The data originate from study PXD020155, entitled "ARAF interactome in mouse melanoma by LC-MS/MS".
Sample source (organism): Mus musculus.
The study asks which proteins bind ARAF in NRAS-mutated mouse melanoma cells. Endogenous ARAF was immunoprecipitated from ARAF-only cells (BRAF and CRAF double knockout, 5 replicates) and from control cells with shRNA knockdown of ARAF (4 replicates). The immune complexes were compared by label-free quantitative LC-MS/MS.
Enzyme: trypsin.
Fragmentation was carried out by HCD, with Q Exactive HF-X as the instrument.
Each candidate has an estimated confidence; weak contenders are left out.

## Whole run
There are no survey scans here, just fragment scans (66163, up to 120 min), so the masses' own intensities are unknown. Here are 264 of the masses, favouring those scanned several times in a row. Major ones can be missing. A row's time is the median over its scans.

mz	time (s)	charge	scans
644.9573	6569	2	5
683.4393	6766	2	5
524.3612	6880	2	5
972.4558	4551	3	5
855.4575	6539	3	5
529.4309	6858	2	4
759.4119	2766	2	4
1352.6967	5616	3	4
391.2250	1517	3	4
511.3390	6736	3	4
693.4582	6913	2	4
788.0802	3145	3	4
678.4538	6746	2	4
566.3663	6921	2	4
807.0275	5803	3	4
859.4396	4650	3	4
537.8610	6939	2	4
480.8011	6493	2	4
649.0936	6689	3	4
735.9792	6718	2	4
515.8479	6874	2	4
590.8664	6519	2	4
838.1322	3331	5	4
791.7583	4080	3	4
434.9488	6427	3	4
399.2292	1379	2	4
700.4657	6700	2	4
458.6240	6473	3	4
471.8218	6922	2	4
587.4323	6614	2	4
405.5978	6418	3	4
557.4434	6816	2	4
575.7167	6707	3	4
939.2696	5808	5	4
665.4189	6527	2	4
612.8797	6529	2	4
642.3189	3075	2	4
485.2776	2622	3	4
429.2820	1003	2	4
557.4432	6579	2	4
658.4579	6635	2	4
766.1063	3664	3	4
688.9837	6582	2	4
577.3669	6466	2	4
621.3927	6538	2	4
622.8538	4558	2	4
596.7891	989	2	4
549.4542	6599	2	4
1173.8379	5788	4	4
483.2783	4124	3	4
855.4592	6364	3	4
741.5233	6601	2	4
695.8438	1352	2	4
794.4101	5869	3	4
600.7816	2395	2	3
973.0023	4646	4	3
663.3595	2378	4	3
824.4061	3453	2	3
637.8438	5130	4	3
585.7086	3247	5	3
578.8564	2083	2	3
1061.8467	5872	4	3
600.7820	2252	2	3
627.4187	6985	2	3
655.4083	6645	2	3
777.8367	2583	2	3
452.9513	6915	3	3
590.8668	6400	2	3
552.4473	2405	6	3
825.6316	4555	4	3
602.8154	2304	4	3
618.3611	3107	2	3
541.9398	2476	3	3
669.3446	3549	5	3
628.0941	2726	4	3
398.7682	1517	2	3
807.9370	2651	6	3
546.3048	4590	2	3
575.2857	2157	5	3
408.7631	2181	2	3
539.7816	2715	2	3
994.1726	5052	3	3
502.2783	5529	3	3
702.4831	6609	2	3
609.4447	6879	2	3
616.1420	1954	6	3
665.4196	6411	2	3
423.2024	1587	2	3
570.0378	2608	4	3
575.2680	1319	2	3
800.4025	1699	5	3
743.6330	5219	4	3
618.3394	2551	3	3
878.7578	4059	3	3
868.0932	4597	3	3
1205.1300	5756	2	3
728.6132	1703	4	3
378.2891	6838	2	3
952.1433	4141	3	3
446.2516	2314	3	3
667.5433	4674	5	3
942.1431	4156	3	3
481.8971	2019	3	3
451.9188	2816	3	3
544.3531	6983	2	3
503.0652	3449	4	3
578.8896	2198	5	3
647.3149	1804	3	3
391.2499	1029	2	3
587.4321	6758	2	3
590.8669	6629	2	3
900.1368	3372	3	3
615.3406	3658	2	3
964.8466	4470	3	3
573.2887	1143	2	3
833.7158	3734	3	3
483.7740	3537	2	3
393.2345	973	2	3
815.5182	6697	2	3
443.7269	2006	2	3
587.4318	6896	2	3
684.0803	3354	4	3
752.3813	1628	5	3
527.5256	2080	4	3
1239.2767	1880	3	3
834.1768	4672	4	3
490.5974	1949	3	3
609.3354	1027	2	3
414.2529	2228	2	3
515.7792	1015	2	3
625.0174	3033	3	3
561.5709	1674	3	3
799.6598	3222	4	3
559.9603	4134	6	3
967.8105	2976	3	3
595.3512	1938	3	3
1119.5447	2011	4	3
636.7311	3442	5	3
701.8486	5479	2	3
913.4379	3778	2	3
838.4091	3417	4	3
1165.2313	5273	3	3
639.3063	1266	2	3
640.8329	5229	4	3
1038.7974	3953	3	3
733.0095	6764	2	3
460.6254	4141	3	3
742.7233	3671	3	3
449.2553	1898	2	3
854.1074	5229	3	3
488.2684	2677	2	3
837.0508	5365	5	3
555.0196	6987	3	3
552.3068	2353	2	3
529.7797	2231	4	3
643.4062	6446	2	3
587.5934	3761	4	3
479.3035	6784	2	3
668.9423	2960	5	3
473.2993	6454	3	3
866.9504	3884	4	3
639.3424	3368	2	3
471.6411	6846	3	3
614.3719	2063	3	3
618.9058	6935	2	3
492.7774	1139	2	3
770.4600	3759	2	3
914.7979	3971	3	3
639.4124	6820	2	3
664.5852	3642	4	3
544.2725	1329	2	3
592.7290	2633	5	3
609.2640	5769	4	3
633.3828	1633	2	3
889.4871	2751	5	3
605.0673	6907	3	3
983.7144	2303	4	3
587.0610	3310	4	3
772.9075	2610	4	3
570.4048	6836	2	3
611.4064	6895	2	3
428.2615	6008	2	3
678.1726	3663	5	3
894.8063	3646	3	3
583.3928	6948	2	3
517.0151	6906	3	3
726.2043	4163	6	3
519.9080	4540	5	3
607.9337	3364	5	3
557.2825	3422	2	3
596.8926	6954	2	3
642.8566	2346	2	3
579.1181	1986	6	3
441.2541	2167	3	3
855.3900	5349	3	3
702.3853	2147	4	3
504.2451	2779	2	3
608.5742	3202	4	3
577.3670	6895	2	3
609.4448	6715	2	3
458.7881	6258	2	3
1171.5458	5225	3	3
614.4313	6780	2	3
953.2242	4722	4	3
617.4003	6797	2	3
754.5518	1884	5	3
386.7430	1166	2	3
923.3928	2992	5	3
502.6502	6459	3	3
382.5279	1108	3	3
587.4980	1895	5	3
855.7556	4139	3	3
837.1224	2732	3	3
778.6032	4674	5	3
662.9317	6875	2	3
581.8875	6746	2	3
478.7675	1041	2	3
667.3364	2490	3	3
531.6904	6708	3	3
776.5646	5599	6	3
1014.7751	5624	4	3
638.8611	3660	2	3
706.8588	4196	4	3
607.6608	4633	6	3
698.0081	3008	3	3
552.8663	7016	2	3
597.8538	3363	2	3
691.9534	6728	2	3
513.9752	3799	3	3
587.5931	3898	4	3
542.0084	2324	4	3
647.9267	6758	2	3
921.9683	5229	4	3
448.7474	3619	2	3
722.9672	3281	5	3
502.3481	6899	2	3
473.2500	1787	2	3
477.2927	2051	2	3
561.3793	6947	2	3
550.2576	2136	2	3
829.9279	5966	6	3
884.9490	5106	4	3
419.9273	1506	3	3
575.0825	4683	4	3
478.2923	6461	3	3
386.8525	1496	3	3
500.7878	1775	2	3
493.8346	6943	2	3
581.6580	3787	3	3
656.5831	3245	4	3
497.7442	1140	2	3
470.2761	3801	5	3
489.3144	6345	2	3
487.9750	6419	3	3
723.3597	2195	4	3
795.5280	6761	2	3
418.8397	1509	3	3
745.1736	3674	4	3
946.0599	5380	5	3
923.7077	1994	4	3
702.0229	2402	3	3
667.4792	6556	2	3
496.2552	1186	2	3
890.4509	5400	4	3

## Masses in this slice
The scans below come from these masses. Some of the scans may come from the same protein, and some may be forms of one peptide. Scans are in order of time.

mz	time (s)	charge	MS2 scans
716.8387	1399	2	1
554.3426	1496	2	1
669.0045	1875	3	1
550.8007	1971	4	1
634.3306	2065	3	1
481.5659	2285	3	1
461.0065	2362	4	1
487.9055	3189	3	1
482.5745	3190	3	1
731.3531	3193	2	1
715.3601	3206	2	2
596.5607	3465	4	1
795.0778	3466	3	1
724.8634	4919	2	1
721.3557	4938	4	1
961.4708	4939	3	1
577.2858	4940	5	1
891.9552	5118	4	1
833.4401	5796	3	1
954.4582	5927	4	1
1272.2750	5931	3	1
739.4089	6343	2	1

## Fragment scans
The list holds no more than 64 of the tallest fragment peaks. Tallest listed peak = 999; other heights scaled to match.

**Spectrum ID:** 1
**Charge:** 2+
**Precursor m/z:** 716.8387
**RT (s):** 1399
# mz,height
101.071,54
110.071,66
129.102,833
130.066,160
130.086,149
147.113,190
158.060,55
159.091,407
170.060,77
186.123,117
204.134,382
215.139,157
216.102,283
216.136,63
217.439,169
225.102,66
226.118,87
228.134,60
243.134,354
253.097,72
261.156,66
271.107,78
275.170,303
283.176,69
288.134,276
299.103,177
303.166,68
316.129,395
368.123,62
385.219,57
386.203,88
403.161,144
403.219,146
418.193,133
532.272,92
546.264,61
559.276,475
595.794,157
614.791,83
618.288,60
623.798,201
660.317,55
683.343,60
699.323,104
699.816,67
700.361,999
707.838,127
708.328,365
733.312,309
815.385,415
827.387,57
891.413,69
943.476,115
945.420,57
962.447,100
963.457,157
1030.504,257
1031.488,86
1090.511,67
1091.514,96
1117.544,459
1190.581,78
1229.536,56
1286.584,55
Match: WESSKDPAEQAGK
Chance of being right: 99%
Could also be: none
Protein: Eukaryotic translation initiation factor 4 gamma 3 (Eif4g3, Q80XI3)
Annotated peaks: immonium Q 101.071 | y1-H2O 129.102 | y1-NH3 130.086 | y1 147.113 | immonium W 159.091 | y2-H2O 186.123 | y2 204.134 | int SK 216.136 | y3 275.170 | a2 288.134 | int SSK 303.166 | b2 316.129 | y4-H2O 385.219 | y4-NH3 386.203 | b3 403.161 | int SSKD 418.193 | y5 532.272 | y11²⁺ 559.276 | y12-H2O²⁺ 614.791 | b5 618.288 | y12²⁺ 623.798 | y7-NH3 683.343 | y7 700.361 | precursor-H2O²⁺ 707.838 | precursor-NH3²⁺ 708.328 | b6 733.312 | y8 815.385 | y9 943.476 | y10 1030.504 | y11 1117.544 | b11 1229.536

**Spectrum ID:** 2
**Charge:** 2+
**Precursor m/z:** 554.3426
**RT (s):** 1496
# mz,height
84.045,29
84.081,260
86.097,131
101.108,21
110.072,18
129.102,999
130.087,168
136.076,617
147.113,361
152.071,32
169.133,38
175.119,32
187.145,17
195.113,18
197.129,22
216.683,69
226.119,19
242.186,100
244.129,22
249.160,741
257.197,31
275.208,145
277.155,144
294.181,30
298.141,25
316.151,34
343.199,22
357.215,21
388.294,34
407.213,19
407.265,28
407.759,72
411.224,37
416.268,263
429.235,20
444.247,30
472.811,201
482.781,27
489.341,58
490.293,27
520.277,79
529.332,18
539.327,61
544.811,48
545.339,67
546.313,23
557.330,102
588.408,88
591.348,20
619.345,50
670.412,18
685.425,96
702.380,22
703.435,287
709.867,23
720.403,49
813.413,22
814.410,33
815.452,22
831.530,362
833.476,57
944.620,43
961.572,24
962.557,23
Match: YLKDVTLKK
Chance of being right: 99%
Could also be: none
Protein: Large ribosomal subunit protein uL22 (Rpl17, Q9CPR4)
Annotated peaks: immonium K-NH3 84.081 | immonium L/I 86.097 | immonium K 101.108 | y1-H2O 129.102 | y1-NH3 130.087 | immonium Y 136.076 | y1 147.113 | int LK 242.186 | int KD 244.129 | a2 249.160 | y2-H2O 257.197 | y2 275.208 | b2 277.155 | int DVT-H2O 298.141 | int DVT 316.151 | int KDV 343.199 | int LKD 357.215 | y3 388.294 | y7-H2O²⁺ 407.265 | y7-NH3²⁺ 407.759 | y7²⁺ 416.268 | int DVTL 429.235 | int KDVT 444.247 | y8²⁺ 472.811 | y4 489.341 | b4 520.277 | precursor-H2O²⁺ 545.339 | y5 588.408 | a5 591.348 | b5 619.345 | y6-H2O 685.425 | b6-H2O 702.380 | y6 703.435 | y7 831.530 | b7 833.476 | y8 944.620 | b8 961.572

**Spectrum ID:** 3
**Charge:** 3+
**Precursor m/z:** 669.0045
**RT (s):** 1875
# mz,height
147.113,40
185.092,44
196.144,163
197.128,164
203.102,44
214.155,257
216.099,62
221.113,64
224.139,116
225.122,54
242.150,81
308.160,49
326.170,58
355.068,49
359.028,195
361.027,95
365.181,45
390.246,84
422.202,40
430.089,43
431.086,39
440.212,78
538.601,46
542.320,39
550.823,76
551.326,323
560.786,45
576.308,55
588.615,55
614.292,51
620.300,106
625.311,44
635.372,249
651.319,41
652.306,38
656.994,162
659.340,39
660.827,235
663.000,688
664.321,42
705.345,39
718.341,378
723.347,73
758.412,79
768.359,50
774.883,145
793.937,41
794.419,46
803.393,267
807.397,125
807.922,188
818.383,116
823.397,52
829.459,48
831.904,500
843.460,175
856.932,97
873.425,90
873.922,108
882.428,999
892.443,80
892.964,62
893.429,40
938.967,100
Match: QLTGGLDAERASTEADRSK
Chance of being right: 99%
Could also be: none
Protein: Eukaryotic translation initiation factor 4 gamma 3 (Eif4g3, Q80XI3)
Annotated peaks: y1 147.113 | a2 214.155 | int TGG 216.099 | b2-H2O 224.139 | b2-NH3 225.122 | b2 242.150 | b3-NH3 326.170 | y3 390.246 | b5-NH3 440.212 | y10²⁺ 560.786 | y5 576.308 | y11²⁺ 625.311 | y12²⁺ 660.827 | precursor-H2O³⁺ 663.000 | y6 705.345 | y13²⁺ 718.341 | y14²⁺ 774.883 | y15²⁺ 803.393 | y16-NH3²⁺ 823.397 | y16²⁺ 831.904 | y17-H2O²⁺ 873.425 | y17-NH3²⁺ 873.922 | y17²⁺ 882.428 | y8 893.429 | y18²⁺ 938.967

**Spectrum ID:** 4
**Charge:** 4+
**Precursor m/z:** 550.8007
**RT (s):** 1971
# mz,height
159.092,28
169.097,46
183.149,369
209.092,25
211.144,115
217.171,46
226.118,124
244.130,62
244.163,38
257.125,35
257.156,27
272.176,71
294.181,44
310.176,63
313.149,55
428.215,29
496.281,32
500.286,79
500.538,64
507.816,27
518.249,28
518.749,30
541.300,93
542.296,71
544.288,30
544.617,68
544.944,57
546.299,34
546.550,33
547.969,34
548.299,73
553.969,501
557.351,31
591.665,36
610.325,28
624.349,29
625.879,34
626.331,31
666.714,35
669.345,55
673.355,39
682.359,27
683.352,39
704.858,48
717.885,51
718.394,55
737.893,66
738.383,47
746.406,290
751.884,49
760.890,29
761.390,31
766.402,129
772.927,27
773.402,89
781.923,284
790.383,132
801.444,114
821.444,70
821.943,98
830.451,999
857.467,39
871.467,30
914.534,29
Match: SDKPIPAGTARPNTFLRGSSK
Chance of being right: 90%
Could also be: none
Protein: Eukaryotic translation initiation factor 4 gamma 3 (Eif4g3, Q80XI3)
Annotated peaks: int PA 169.097 | int PI-CO 183.149 | int PI 211.144 | int PAG 226.118 | int DK 244.130 | b3-H2O 313.149 | b4 428.215 | y19⁴⁺ 500.286 | y19⁴⁺ iso1 500.538 | b5 541.300 | precursor-H2O⁴⁺ 546.299 | precursor-NH3⁴⁺ 546.550 | y16³⁺ 553.969 | y17³⁺ 591.665 | y19³⁺ 666.714 | y14-NH3²⁺ 737.893 | y14²⁺ 746.406 | y15-H2O²⁺ 772.927 | y15²⁺ 781.923 | y16-H2O²⁺ 821.444 | y16-NH3²⁺ 821.943 | y16²⁺ 830.451

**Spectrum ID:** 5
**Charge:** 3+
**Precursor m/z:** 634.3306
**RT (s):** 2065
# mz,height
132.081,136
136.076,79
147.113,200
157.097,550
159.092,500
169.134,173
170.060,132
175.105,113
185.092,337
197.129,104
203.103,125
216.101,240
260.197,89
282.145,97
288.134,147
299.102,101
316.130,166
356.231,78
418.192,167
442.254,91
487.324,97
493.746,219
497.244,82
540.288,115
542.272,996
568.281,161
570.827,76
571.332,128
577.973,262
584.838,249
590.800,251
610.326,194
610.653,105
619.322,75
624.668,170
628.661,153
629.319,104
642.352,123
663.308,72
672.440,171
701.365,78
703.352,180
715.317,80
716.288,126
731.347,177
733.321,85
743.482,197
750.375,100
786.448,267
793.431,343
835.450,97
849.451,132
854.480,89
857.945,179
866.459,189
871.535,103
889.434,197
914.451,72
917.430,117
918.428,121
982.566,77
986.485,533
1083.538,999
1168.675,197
Against scan 1, this peptide measures about 468.31 Da heavier. Shared peaks include scan 1's b2, b6 and y1. Moved by the same mass, divided by the ion's charge: scan 1's y2 to 672.440 (y7 here), y3 to 743.482 (y8 here), y7 to 1168.675 (y12 here), y11²⁺ to 793.431 (y16²⁺ here), y12²⁺ to 857.945 (y17²⁺ here).
Match: WESSKDPAEQAGKGVALK
Chance of being right: 99%
Could also be: none
Protein: Eukaryotic translation initiation factor 4 gamma 3 (Eif4g3, Q80XI3)
Annotated peaks: y1 147.113 | immonium W 159.092 | y2 260.197 | a2 288.134 | b2 316.130 | int KGVA 356.231 | int SSKD 418.192 | y5 487.324 | y12²⁺ 584.838 | precursor-NH3³⁺ 628.661 | y13²⁺ 642.352 | y7 672.440 | b6-NH3 716.288 | b6 733.321 | y8 743.482 | y16²⁺ 793.431 | y17²⁺ 857.945 | y9 871.535 | y10-H2O 982.566 | y12 1168.675
Likely co-fragmented peptide: SPPPGMGLNQNR, charge 2, m/z 634.31; its peaks: b2 185.092 | b3 282.145 | y6 701.365 | y8 889.434 | y9 986.485 | y10 1083.538

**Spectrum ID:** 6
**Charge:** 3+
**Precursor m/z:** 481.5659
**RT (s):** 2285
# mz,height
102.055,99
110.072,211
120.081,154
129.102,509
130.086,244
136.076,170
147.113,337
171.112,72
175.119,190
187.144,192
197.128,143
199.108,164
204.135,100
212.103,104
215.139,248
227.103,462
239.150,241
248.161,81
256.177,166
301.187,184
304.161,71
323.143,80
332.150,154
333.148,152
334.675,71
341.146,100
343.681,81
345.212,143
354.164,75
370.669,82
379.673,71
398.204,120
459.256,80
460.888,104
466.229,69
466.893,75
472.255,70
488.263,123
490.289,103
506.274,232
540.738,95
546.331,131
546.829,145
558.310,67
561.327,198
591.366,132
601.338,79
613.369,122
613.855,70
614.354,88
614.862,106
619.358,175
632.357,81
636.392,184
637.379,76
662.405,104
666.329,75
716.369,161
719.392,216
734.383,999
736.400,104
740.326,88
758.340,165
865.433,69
Match: VRYSLDPENPTK plus an aluminium ion in place of three protons (+23.958 Da), site not determined
Chance of being right: 90%
Could also be: none
Protein: Large ribosomal subunit protein uL22 (Rpl17, Q9CPR4)
Annotated peaks: immonium E 102.055 | b2-NH3²⁺ 120.081 | y1-H2O 129.102 | y1-NH3 130.086 | immonium Y 136.076 | y1 147.113 | b2-NH3 239.150 | y2 248.161 | b2 256.177 | int PEN 341.146 | y3 345.212 | b6-H2O²⁺ 370.669 | b6²⁺ 379.673 | y4 459.256 | b4-H2O 488.263 | b4 506.274 | b9-H2O²⁺ 540.738 | a5 591.366 | b5-H2O 601.338 | b5 619.358 | b6-H2O 740.326 | b6 758.340

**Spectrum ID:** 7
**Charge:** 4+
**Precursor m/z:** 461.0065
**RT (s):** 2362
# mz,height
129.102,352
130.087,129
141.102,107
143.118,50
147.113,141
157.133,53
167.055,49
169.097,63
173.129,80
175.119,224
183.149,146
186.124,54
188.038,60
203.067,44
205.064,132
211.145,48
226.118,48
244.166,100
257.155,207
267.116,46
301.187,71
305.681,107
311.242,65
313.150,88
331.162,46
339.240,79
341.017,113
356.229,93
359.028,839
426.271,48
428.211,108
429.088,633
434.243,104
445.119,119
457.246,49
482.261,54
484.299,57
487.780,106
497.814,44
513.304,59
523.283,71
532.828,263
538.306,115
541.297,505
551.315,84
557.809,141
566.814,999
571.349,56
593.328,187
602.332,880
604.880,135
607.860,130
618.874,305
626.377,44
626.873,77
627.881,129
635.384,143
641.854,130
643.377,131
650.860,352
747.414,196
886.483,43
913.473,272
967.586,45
Relative to scan 4, this peptide measures about 359.18 Da lighter. Shared peaks include that scan's b4 and b5. Shifted by that mass, divided by the ion's charge: scan 4's y14²⁺ to 566.814 (y10²⁺ here), y15²⁺ to 602.332 (y11²⁺ here), y16²⁺ to 650.860 (y12²⁺ here), y16³⁺ to 434.243 (y12³⁺ here).
Match: SDKPIPAGTARPNTFLR
Chance of being right: 99%
Could also be: none
Protein: Eukaryotic translation initiation factor 4 gamma 3 (Eif4g3, Q80XI3)
Annotated peaks: int PA-CO 141.102 | int PA 169.097 | y1 175.119 | int PI-CO 183.149 | b2 203.067 | int PI 211.145 | int PAG 226.118 | b3-H2O 313.150 | b3 331.162 | int KPI 339.240 | b4 428.211 | y12³⁺ 434.243 | y8²⁺ 487.780 | a5 513.304 | b5-H2O 523.283 | y9²⁺ 538.306 | b5 541.297 | y10-H2O²⁺ 557.809 | y10²⁺ 566.814 | y11-H2O²⁺ 593.328 | y11²⁺ 602.332 | y12-H2O²⁺ 641.854 | y12²⁺ 650.860 | y6 747.414 | y7-NH3 886.483

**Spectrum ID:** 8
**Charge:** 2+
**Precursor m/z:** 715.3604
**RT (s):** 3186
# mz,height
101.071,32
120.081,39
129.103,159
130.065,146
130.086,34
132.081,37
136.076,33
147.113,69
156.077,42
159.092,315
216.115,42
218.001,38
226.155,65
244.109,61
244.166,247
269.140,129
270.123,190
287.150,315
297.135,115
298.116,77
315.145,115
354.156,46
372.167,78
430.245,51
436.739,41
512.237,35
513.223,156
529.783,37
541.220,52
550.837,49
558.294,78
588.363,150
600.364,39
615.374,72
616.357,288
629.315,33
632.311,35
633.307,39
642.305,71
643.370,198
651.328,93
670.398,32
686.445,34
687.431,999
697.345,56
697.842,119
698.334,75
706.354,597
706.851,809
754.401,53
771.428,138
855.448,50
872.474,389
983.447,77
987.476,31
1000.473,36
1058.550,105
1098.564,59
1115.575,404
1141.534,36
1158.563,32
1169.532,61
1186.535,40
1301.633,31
Match: QWGWTQGRWPK
Chance of being right: 99%
Could also be: none
Protein: Large ribosomal subunit protein uL22 (Rpl17, Q9CPR4)
Annotated peaks: a1 101.071 | y1-H2O 129.103 | y1-NH3 130.086 | y1 147.113 | immonium W 159.092 | y2-H2O 226.155 | int WG 244.109 | y2 244.166 | a2 287.150 | b2-H2O 297.135 | b2-NH3 298.116 | b2 315.145 | b3-H2O 354.156 | b3 372.167 | y3 430.245 | y7²⁺ 436.739 | y8²⁺ 529.783 | b4-NH3 541.220 | y9²⁺ 558.294 | b10-H2O²⁺ 633.307 | b10²⁺ 642.305 | y5 643.370 | y10²⁺ 651.328 | precursor-H2O²⁺ 706.354 | precursor-NH3²⁺ 706.851 | y6-NH3 754.401 | y6 771.428 | y7-NH3 855.448 | y7 872.474 | b8-NH3 983.447 | b8 1000.473 | y8 1058.550 | y9-NH3 1098.564 | y9 1115.575 | a9 1158.563 | b9-NH3 1169.532 | b9 1186.535 | y10 1301.633

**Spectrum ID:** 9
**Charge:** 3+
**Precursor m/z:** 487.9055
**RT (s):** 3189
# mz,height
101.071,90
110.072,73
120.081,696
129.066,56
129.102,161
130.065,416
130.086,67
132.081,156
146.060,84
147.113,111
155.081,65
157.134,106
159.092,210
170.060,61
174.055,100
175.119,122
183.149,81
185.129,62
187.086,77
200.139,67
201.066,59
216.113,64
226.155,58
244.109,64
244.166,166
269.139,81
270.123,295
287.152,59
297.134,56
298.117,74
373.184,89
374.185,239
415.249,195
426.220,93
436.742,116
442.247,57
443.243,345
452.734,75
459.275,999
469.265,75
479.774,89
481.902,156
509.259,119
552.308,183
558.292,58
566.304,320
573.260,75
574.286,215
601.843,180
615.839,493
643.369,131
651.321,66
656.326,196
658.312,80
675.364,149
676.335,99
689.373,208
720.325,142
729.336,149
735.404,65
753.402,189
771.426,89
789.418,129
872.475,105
Against scan 8, this peptide measures about 31.99 Da heavier. The peaks in common include scan 8's y1, y2, y5, y6, y7 and y7²⁺. Shifted by that mass, divided by the ion's charge: that scan's y9²⁺ to 574.286.
Match: QWGW(diox)TQGRWPK
Chance of being right: 70%
Could also be: none
Protein: Large ribosomal subunit protein uL22 (Rpl17, Q9CPR4), if the peptide is right
Annotated peaks: a1 101.071 | y1-H2O 129.102 | y1-NH3 130.086 | y1 147.113 | immonium W 159.092 | y2-H2O 226.155 | y2 244.166 | a2 287.152 | b2-H2O 297.134 | b2-NH3 298.117 | y7²⁺ 436.742 | precursor-H2O³⁺ 481.902 | y9²⁺ 574.286 | y5 643.369 | y6 771.426 | y7 872.475

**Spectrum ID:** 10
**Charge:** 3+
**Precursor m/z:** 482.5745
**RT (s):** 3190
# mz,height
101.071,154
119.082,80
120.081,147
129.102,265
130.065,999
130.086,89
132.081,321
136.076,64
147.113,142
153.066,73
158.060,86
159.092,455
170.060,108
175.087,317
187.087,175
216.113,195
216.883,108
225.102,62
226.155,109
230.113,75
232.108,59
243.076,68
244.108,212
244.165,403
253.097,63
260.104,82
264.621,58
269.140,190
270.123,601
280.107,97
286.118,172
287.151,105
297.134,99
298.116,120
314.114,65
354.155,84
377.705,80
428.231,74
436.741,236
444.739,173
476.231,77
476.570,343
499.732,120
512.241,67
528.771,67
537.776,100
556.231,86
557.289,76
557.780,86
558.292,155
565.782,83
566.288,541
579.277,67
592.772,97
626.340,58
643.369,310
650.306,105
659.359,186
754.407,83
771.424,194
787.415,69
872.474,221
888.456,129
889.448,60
Relative to scan 8, the neutral mass is about 16.00 Da heavier. Recurring here: scan 8's y1, y2, y5, y6, y7 and y7²⁺. Moved by the same mass, divided by the ion's charge: that scan's b10²⁺ to 650.306, y8²⁺ to 537.776, y9²⁺ to 566.288.
Match: QWGW(ox)TQGRWPK
Chance of being right: 75%
Could also be: none
Protein: Large ribosomal subunit protein uL22 (Rpl17, Q9CPR4), if the peptide is right
Annotated peaks: a1 101.071 | y1-H2O 129.102 | y1-NH3 130.086 | y1 147.113 | immonium W 159.092 | int WG-CO 216.113 | y2-H2O 226.155 | int TQ 230.113 | int GW(ox)-CO 232.108 | int WG 244.108 | y2 244.165 | int GW(ox) 260.104 | a2 287.151 | b2-H2O 297.134 | b2-NH3 298.116 | b3-H2O 354.155 | y6-NH3²⁺ 377.705 | y7-NH3²⁺ 428.231 | y7²⁺ 436.741 | precursor-H2O³⁺ 476.570 | b8-H2O²⁺ 499.732 | y8-H2O²⁺ 528.771 | y8²⁺ 537.776 | b4-H2O 556.231 | y9-H2O²⁺ 557.289 | y9-NH3²⁺ 557.780 | y9²⁺ 566.288 | b9-H2O²⁺ 592.772 | y5-NH3 626.340 | y5 643.369 | b10²⁺ 650.306 | y6-NH3 754.407 | y6 771.424 | y7 872.474

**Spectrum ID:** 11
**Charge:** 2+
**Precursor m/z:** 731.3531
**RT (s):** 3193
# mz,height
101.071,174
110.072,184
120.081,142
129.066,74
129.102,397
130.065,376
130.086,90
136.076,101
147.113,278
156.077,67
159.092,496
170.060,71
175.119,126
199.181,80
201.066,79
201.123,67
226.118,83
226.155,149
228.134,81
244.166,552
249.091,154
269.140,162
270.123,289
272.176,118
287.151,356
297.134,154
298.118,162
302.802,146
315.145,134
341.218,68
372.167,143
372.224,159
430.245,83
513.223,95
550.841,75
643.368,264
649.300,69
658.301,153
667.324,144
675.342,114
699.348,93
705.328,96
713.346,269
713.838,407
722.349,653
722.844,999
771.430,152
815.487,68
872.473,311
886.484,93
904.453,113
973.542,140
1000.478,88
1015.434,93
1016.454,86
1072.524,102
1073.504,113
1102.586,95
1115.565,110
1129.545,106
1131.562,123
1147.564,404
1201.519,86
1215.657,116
Relative to scan 8, this peptide measures about 31.99 Da heavier. Recurring here: that scan's b2, b3, y1, y2, y3, y5, y6 and y7. Moved by the same mass, divided by the ion's charge: that scan's b10²⁺ to 658.301, y9 to 1147.564, y10²⁺ to 667.324.
Match: QWGW(diox)TQGRWPK
Chance of being right: 90%
Could also be: none
Protein: Large ribosomal subunit protein uL22 (Rpl17, Q9CPR4)
Annotated peaks: a1 101.071 | y1-H2O 129.102 | y1-NH3 130.086 | y1 147.113 | immonium W 159.092 | y2-H2O 226.155 | y2 244.166 | a2 287.151 | b2-H2O 297.134 | b2-NH3 298.118 | b2 315.145 | b3 372.167 | y3 430.245 | y5 643.368 | b10-H2O²⁺ 649.300 | b10²⁺ 658.301 | y10²⁺ 667.324 | precursor-H2O²⁺ 722.349 | precursor-NH3²⁺ 722.844 | y6 771.430 | y7 872.473 | b8-NH3 1015.434 | y8-H2O 1072.524 | y9-H2O 1129.545 | y9 1147.564 | b9-NH3 1201.519

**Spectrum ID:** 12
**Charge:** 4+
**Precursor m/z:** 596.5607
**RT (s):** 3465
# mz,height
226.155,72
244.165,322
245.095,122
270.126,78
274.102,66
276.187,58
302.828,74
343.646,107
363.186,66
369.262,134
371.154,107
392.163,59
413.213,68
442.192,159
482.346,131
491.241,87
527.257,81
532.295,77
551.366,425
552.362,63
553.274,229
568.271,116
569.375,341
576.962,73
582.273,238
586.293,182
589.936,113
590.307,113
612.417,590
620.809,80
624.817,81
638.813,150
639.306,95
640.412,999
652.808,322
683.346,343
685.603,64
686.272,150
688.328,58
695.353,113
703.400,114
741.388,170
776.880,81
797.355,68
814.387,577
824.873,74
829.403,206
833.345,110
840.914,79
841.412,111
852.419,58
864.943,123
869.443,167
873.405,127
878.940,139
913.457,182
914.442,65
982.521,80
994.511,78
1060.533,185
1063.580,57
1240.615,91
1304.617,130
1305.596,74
Match: SQITRDHMGHLLYQLVQSEK
Chance of being right: 90%
Could also be: none
Protein: Eukaryotic translation initiation factor 4 gamma 3 (Eif4g3, Q80XI3)
Annotated peaks: y3 363.186 | y4 491.241 | b10²⁺ 582.273 | y5 590.307 | b11²⁺ 638.813 | b6-H2O 683.346 | b12²⁺ 695.353 | y6 703.400 | b13²⁺ 776.880 | b14²⁺ 840.914 | b14²⁺ iso1 841.412 | y8 994.511

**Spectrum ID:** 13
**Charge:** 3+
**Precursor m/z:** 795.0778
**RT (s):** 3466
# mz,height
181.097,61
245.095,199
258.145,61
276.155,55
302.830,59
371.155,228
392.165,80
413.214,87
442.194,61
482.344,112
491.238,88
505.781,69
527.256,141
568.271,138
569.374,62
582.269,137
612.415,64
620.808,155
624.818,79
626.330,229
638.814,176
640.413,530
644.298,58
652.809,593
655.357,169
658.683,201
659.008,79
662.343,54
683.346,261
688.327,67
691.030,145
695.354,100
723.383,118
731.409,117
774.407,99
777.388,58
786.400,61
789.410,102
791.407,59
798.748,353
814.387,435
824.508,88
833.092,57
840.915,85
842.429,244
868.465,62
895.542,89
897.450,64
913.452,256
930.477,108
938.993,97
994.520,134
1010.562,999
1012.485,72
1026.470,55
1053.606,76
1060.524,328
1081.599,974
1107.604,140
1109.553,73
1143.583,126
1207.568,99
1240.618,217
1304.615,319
Same neutral mass as scan 12, at another charge and at about the same time. Recurring here: scan 12's b10²⁺, b11²⁺, b12²⁺, b14²⁺, y4 and y8.
Match: SQITRDHMGHLLYQLVQSEK
Chance of being right: 90%
Could also be: none
Protein: Eukaryotic translation initiation factor 4 gamma 3 (Eif4g3, Q80XI3)
Annotated peaks: y2-H2O 258.145 | y2 276.155 | y4 491.238 | b10²⁺ 582.269 | b11²⁺ 638.814 | b6-H2O 683.346 | b12²⁺ 695.354 | y18³⁺ 723.383 | precursor-NH3³⁺ 789.410 | b14²⁺ 840.915 | b15²⁺ 897.450 | y8 994.520 | b9 1026.470 | y9 1107.604
Likely co-fragmented peptide: VLMGRVPDRGGRPNEIEPPPPEMPPWQK, charge 4, m/z 795.66; its peaks: y5 655.357 | y6 786.400 | b8 868.465 | y8 1012.485

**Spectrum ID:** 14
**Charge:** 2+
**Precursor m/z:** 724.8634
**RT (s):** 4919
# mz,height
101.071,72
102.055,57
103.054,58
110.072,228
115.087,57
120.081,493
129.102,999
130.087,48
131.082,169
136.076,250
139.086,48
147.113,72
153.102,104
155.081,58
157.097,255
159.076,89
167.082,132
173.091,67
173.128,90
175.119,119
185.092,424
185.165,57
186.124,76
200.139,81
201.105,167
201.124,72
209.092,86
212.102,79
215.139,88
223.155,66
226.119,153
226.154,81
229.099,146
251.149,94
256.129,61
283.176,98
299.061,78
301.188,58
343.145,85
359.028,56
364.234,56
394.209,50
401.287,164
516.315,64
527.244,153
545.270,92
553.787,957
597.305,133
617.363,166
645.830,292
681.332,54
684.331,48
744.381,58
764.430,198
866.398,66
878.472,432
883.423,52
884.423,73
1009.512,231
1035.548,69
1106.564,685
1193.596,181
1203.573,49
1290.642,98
Match: SAPSPMNFTDLLR
Chance of being right: 99%
Could also be: none
Protein: Protein SPT2 homolog (Spty2d1, Q68FG3)
Annotated peaks: immonium F 120.081 | a2 131.082 | int PS-CO 157.097 | b2 159.076 | int PS-H2O 167.082 | y1 175.119 | int PS 185.092 | int PM-CO 201.105 | int PM 229.099 | b3 256.129 | int PMN 343.145 | y3 401.287 | y4 516.315 | y9-NH3²⁺ 545.270 | y9²⁺ 553.787 | y10²⁺ 597.305 | y5 617.363 | y11²⁺ 645.830 | y6 764.430 | y7 878.472 | y8 1009.512 | y9 1106.564 | y10 1193.596 | y11 1290.642

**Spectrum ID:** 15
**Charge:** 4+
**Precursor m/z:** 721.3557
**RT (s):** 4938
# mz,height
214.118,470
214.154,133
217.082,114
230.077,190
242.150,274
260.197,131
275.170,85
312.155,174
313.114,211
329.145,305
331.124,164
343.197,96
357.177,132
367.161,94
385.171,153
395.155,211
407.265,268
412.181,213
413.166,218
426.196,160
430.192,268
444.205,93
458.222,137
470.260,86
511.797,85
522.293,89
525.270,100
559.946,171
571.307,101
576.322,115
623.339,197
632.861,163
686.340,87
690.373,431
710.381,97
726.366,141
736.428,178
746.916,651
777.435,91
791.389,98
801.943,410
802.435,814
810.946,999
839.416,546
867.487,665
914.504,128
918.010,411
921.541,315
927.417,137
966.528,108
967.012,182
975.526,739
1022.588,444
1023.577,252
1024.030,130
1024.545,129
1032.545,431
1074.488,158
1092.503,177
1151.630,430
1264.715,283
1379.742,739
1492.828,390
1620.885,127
Match: EADLSWKDFLPEGEDVHHFLLEQK
Chance of being right: 60%
Could also be: none
Protein: Eukaryotic translation initiation factor 4 gamma 3 (Eif4g3, Q80XI3), if the peptide is right
Annotated peaks: y2 275.170 | y14³⁺ 559.946 | y12²⁺ 726.366 | y14²⁺ 839.416 | y7 914.504 | b8-H2O 927.417 | b9-H2O 1074.488 | b9 1092.503
Likely co-fragmented peptide: VNDTIQIDLETGKITDFIK, charge 3, m/z 721.72; its peaks: b2 214.118 | y2 260.197 | b3 329.145 | y3 407.265 | b4 430.192 | y4 522.293 | y5 623.339 | y6 736.428 | y8 921.541 | y9 1022.588 | y10 1151.630 | y11 1264.715 | y12 1379.742 | y13 1492.828 | y14 1620.885

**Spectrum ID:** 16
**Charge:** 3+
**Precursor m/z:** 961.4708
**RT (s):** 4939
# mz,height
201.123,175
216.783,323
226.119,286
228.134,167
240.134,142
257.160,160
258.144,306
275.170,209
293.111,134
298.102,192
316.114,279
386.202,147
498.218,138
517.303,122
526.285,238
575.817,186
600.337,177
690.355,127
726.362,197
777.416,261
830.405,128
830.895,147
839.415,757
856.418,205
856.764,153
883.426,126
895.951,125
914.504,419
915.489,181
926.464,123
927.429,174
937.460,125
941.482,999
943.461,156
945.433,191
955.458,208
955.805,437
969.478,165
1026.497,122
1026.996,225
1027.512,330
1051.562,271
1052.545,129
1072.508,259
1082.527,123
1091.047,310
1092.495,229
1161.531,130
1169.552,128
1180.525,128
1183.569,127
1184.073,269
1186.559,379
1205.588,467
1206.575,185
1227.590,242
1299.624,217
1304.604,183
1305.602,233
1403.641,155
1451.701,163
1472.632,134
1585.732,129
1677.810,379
Match: EADLSWKDFLPEGEDVHHFLLEQK
Chance of being right: 99%
Could also be: none
Protein: Eukaryotic translation initiation factor 4 gamma 3 (Eif4g3, Q80XI3)
Annotated peaks: int LS 201.123 | y2-H2O 257.160 | y2-NH3 258.144 | y2 275.170 | b3-H2O 298.102 | b3 316.114 | y3-H2O 386.202 | b5-H2O 498.218 | y4 517.303 | y8²⁺ 526.285 | y9²⁺ 575.817 | y12²⁺ 726.362 | b7 830.405 | y14-NH3²⁺ 830.895 | y14²⁺ 839.415 | y15²⁺ 895.951 | y7 914.504 | b8-H2O 927.429 | b8 945.433 | precursor-H2O³⁺ 955.458 | precursor-NH3³⁺ 955.805 | y16²⁺ 969.478 | y17²⁺ 1026.996 | y8 1051.562 | y18-NH3²⁺ 1082.527 | y18²⁺ 1091.047 | b9 1092.495 | b20²⁺ 1183.569 | y19²⁺ 1184.073 | b10 1205.588 | y20²⁺ 1227.590 | b22²⁺ 1304.604 | y12 1451.701 | y14 1677.810

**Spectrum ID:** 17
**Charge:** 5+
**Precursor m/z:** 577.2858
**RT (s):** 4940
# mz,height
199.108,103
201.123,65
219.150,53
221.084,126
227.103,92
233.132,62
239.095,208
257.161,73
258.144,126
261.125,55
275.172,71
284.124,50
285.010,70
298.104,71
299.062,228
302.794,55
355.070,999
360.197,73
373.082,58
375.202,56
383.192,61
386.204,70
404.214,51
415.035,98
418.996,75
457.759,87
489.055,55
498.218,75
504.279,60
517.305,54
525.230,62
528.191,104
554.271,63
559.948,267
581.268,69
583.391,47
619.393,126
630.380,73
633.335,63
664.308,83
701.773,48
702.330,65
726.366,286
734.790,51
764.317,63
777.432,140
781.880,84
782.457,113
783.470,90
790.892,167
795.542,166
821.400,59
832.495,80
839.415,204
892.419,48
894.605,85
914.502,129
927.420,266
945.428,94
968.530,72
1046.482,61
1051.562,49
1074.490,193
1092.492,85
Same neutral mass as scan 16, at another charge and at about the same time. Recurring here: scan 16's b8, b9, y2, y4, y7, y8, y12²⁺ and y14²⁺.
Match: EADLSWKDFLPEGEDVHHFLLEQK
Chance of being right: 99%
Could also be: none
Protein: Eukaryotic translation initiation factor 4 gamma 3 (Eif4g3, Q80XI3)
Annotated peaks: y2-H2O 257.161 | y2-NH3 258.144 | y2 275.172 | int PEG 284.124 | b3-H2O 298.104 | y3-H2O 386.204 | y3 404.214 | y7²⁺ 457.759 | b5-H2O 498.218 | int KDFL 504.279 | y4 517.305 | int PEGED 528.191 | y14³⁺ 559.948 | y5 630.380 | y10²⁺ 633.335 | y12²⁺ 726.366 | y13-H2O²⁺ 781.880 | y13²⁺ 790.892 | y14²⁺ 839.415 | y7 914.502 | b8-H2O 927.420 | b8 945.428 | y8 1051.562 | b9-H2O 1074.490 | b9 1092.492

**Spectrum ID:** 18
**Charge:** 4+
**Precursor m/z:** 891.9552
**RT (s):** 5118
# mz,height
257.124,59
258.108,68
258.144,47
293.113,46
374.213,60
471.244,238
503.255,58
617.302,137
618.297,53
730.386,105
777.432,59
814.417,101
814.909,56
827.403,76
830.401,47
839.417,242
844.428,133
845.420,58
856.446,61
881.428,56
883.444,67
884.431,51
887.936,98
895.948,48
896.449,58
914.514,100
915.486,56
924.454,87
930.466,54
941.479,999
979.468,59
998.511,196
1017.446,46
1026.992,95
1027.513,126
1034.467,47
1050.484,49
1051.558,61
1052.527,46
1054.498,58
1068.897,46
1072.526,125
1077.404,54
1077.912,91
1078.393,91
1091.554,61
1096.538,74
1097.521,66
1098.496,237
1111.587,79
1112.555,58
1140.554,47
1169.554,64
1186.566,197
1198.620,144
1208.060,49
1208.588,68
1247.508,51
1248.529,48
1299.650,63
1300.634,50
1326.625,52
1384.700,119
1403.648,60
Compared with scan 17, the neutral mass is about 682.40 Da heavier. Recurring here: that scan's y7, y8 and y14²⁺.
Match: VGALWREADLSWKDFLPEGEDVHHFLLEQK
Chance of being right: 90%
Could also be: none
Protein: Eukaryotic translation initiation factor 4 gamma 3 (Eif4g3, Q80XI3)
Annotated peaks: y2-NH3 258.144 | b14²⁺ 814.417 | y14-H2O²⁺ 830.401 | y14²⁺ 839.417 | y21³⁺ 856.446 | b23³⁺ 884.431 | b15²⁺ 887.936 | y15²⁺ 895.948 | y15²⁺ iso1 896.449 | y7 914.514 | b9 998.511 | y17²⁺ 1026.992 | y8 1051.558 | b10 1111.587 | b11 1198.620 | b12 1384.700

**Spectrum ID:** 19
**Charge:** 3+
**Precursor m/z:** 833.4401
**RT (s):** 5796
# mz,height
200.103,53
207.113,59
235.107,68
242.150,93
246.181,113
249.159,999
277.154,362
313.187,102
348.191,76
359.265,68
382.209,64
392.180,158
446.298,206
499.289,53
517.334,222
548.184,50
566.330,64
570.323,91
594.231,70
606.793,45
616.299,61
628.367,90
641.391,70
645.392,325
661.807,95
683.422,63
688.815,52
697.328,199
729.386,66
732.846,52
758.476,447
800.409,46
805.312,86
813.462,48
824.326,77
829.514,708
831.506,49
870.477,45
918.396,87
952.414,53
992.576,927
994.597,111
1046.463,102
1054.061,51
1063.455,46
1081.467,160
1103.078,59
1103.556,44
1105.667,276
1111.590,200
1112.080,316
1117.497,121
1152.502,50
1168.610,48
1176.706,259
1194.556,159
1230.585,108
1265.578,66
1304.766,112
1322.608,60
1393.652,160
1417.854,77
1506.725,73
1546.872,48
Match: YLDSDTEKELQALYALQASIVK
Chance of being right: 99%
Could also be: none
Protein: Eukaryotic translation initiation factor 4 gamma 3 (Eif4g3, Q80XI3)
Annotated peaks: int QA 200.103 | int YA-CO 207.113 | int YA 235.107 | int LQ 242.150 | y2 246.181 | a2 249.159 | b2 277.154 | int LQA 313.187 | int ALY 348.191 | y3 359.265 | b3 392.180 | y4 446.298 | int KELQ 499.289 | y5 517.334 | b5 594.231 | y6-NH3 628.367 | y6 645.392 | b11²⁺ 661.807 | b12-NH3²⁺ 688.815 | b12²⁺ 697.328 | y7 758.476 | b7 824.326 | y8 829.514 | b8 952.414 | y9 992.576 | y19²⁺ 1054.061 | b9-H2O 1063.455 | b9 1081.467 | y20-NH3²⁺ 1103.078 | y10 1105.667 | y20²⁺ 1111.590 | y11 1176.706 | b10 1194.556 | y12 1304.766 | b11 1322.608 | b12 1393.652 | y13 1417.854 | b13 1506.725 | y14 1546.872

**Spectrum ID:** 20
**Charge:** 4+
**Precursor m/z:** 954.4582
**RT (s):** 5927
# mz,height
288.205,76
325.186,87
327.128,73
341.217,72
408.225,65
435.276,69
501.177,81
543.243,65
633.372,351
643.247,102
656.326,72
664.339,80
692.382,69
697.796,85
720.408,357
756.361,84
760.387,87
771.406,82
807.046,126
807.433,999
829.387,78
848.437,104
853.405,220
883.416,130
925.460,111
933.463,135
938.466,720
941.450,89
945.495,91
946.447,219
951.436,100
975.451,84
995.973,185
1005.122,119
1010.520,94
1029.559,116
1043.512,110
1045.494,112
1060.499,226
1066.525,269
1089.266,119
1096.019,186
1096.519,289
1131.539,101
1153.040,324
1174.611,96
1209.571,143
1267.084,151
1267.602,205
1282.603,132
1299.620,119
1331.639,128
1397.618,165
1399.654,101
Match: LIMEEKADDERIFDWVEANLDESQMSSPTFLR
Chance of being right: 99%
Could also be: none
Protein: Eukaryotic translation initiation factor 4 gamma 3 (Eif4g3, Q80XI3)
Annotated peaks: y2 288.205 | b7²⁺ 408.225 | y3 435.276 | y5 633.372 | y6 720.408 | y7 807.433 | b14²⁺ 853.405 | y8 938.466 | b15²⁺ 946.447 | b16²⁺ 995.973 | b9 1045.494 | b17²⁺ 1060.499 | y9 1066.525 | b18²⁺ 1096.019 | b18²⁺ iso1 1096.519 | b19²⁺ 1153.040 | b20²⁺ 1209.571 | b21²⁺ 1267.084 | y11 1282.603 | b22²⁺ 1331.639 | y12 1397.618

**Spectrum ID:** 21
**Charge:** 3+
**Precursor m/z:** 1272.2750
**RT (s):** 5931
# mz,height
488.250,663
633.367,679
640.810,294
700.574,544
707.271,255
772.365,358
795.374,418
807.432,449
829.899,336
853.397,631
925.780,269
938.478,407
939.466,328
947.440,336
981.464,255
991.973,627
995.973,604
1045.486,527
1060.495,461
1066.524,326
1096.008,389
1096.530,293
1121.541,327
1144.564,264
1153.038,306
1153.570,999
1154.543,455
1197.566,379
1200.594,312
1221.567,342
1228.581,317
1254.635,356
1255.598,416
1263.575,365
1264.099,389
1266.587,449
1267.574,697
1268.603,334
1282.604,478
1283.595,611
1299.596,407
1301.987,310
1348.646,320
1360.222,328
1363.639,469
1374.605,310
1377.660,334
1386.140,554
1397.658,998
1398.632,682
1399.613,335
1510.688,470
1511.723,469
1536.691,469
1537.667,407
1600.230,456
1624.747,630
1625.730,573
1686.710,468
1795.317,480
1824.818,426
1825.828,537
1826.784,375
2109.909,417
The same neutral mass as scan 20, in a different charge state and at about the same time. The peaks in common include that scan's b17²⁺, b18²⁺, b19²⁺, y5, y7, y8, y9 and y11.
Match: LIMEEKADDERIFDWVEANLDESQMSSPTFLR
Chance of being right: 90%
Could also be: none
Protein: Eukaryotic translation initiation factor 4 gamma 3 (Eif4g3, Q80XI3)
Annotated peaks: y5 633.367 | y7 807.432 | b14²⁺ 853.397 | y8 938.478 | b16²⁺ 995.973 | b9 1045.486 | b17²⁺ 1060.495 | y9 1066.524 | b18²⁺ 1096.008 | b19²⁺ 1153.038 | y10 1153.570 | b20-H2O²⁺ 1200.594 | precursor-NH3³⁺ 1266.587 | y11 1282.604 | y12 1397.658 | y13 1510.688 | y27²⁺ 1600.230 | y14 1624.747 | y16 1824.818 | y16 iso1 1825.828

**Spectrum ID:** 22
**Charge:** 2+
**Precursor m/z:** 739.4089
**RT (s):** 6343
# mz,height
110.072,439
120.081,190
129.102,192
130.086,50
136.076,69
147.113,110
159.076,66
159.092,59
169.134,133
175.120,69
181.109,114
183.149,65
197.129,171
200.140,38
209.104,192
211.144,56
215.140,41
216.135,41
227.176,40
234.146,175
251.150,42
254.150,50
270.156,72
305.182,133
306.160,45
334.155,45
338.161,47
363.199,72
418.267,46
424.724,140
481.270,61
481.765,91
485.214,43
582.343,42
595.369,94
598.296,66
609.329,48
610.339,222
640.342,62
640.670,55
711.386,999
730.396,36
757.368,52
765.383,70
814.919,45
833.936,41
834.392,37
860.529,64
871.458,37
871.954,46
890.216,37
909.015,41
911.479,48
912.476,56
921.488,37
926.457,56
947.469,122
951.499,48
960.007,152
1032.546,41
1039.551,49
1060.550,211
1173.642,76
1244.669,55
Match: (ac)-MDFREILLIASK
Chance of being right: 99%
Could also be: none
Protein: Protein SPT2 homolog (Spty2d1, Q68FG3)
Annotated peaks: immonium F 120.081 | y1-H2O 129.102 | y1-NH3 130.086 | y1 147.113 | y2-H2O 216.135 | y2 234.146 | y3 305.182 | y4 418.267 | y10²⁺ 595.369 | precursor-H2O²⁺ 730.396 | b6 834.392 | b7 947.469 | b8 1060.550 | b9 1173.642 | b10 1244.669

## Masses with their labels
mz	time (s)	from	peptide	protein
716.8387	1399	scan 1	WESSKDPAEQAGK	Eif4g3
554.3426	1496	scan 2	YLKDVTLKK	Rpl17
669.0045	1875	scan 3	QLTGGLDAERASTEADRSK	Eif4g3
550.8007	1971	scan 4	SDKPIPAGTARPNTFLRGSSK	Eif4g3
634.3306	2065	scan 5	WESSKDPAEQAGKGVALK	Eif4g3
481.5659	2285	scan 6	VRYSLDPENPTK, carrying an aluminium ion in place of three protons (+23.958 Da) at an undetermined site	Rpl17
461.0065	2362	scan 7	SDKPIPAGTARPNTFLR	Eif4g3
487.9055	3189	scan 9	QWGW(diox)TQGRWPK (uncertain)	Rpl17, if the peptide is right
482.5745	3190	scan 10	QWGW(ox)TQGRWPK (uncertain)	Rpl17, if the peptide is right
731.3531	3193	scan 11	QWGW(diox)TQGRWPK	Rpl17
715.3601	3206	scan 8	QWGWTQGRWPK	Rpl17
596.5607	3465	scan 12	SQITRDHMGHLLYQLVQSEK	Eif4g3
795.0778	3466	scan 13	SQITRDHMGHLLYQLVQSEK	Eif4g3
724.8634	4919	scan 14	SAPSPMNFTDLLR	Spty2d1
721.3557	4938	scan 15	EADLSWKDFLPEGEDVHHFLLEQK (uncertain)	Eif4g3, if the peptide is right
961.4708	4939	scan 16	EADLSWKDFLPEGEDVHHFLLEQK	Eif4g3
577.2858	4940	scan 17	EADLSWKDFLPEGEDVHHFLLEQK	Eif4g3
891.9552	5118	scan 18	VGALWREADLSWKDFLPEGEDVHHFLLEQK	Eif4g3
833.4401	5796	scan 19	YLDSDTEKELQALYALQASIVK	Eif4g3
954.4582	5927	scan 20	LIMEEKADDERIFDWVEANLDESQMSSPTFLR	Eif4g3
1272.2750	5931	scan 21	LIMEEKADDERIFDWVEANLDESQMSSPTFLR	Eif4g3
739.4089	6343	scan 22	(ac)-MDFREILLIASK	Spty2d1

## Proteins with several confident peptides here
- Scans 1, 3, 4, 5, 7, 12, 13, 16, 17, 18, 19, 20 and 21: 10 peptides of Eukaryotic translation initiation factor 4 gamma 3 (Eif4g3, Q80XI3). These scans cover residues 1132-1152, 1173-1191, 1264-1283, 1366-1395, 1427-1458, 1493-1514 and 1543-1560 of its 1579 residues. Scan 15 may belong here too.
- Scans 2, 6, 8 and 11: 3 peptides of Large ribosomal subunit protein uL22 (Rpl17, Q9CPR4). These scans cover residues 2-13, 47-55 and 75-85 of its 184 residues. Scans 9 and 10 may belong here too.
- Scans 14 and 22: 2 peptides of Protein SPT2 homolog (Spty2d1, Q68FG3). These scans cover residues 1-12 and 161-173 of its 682 residues.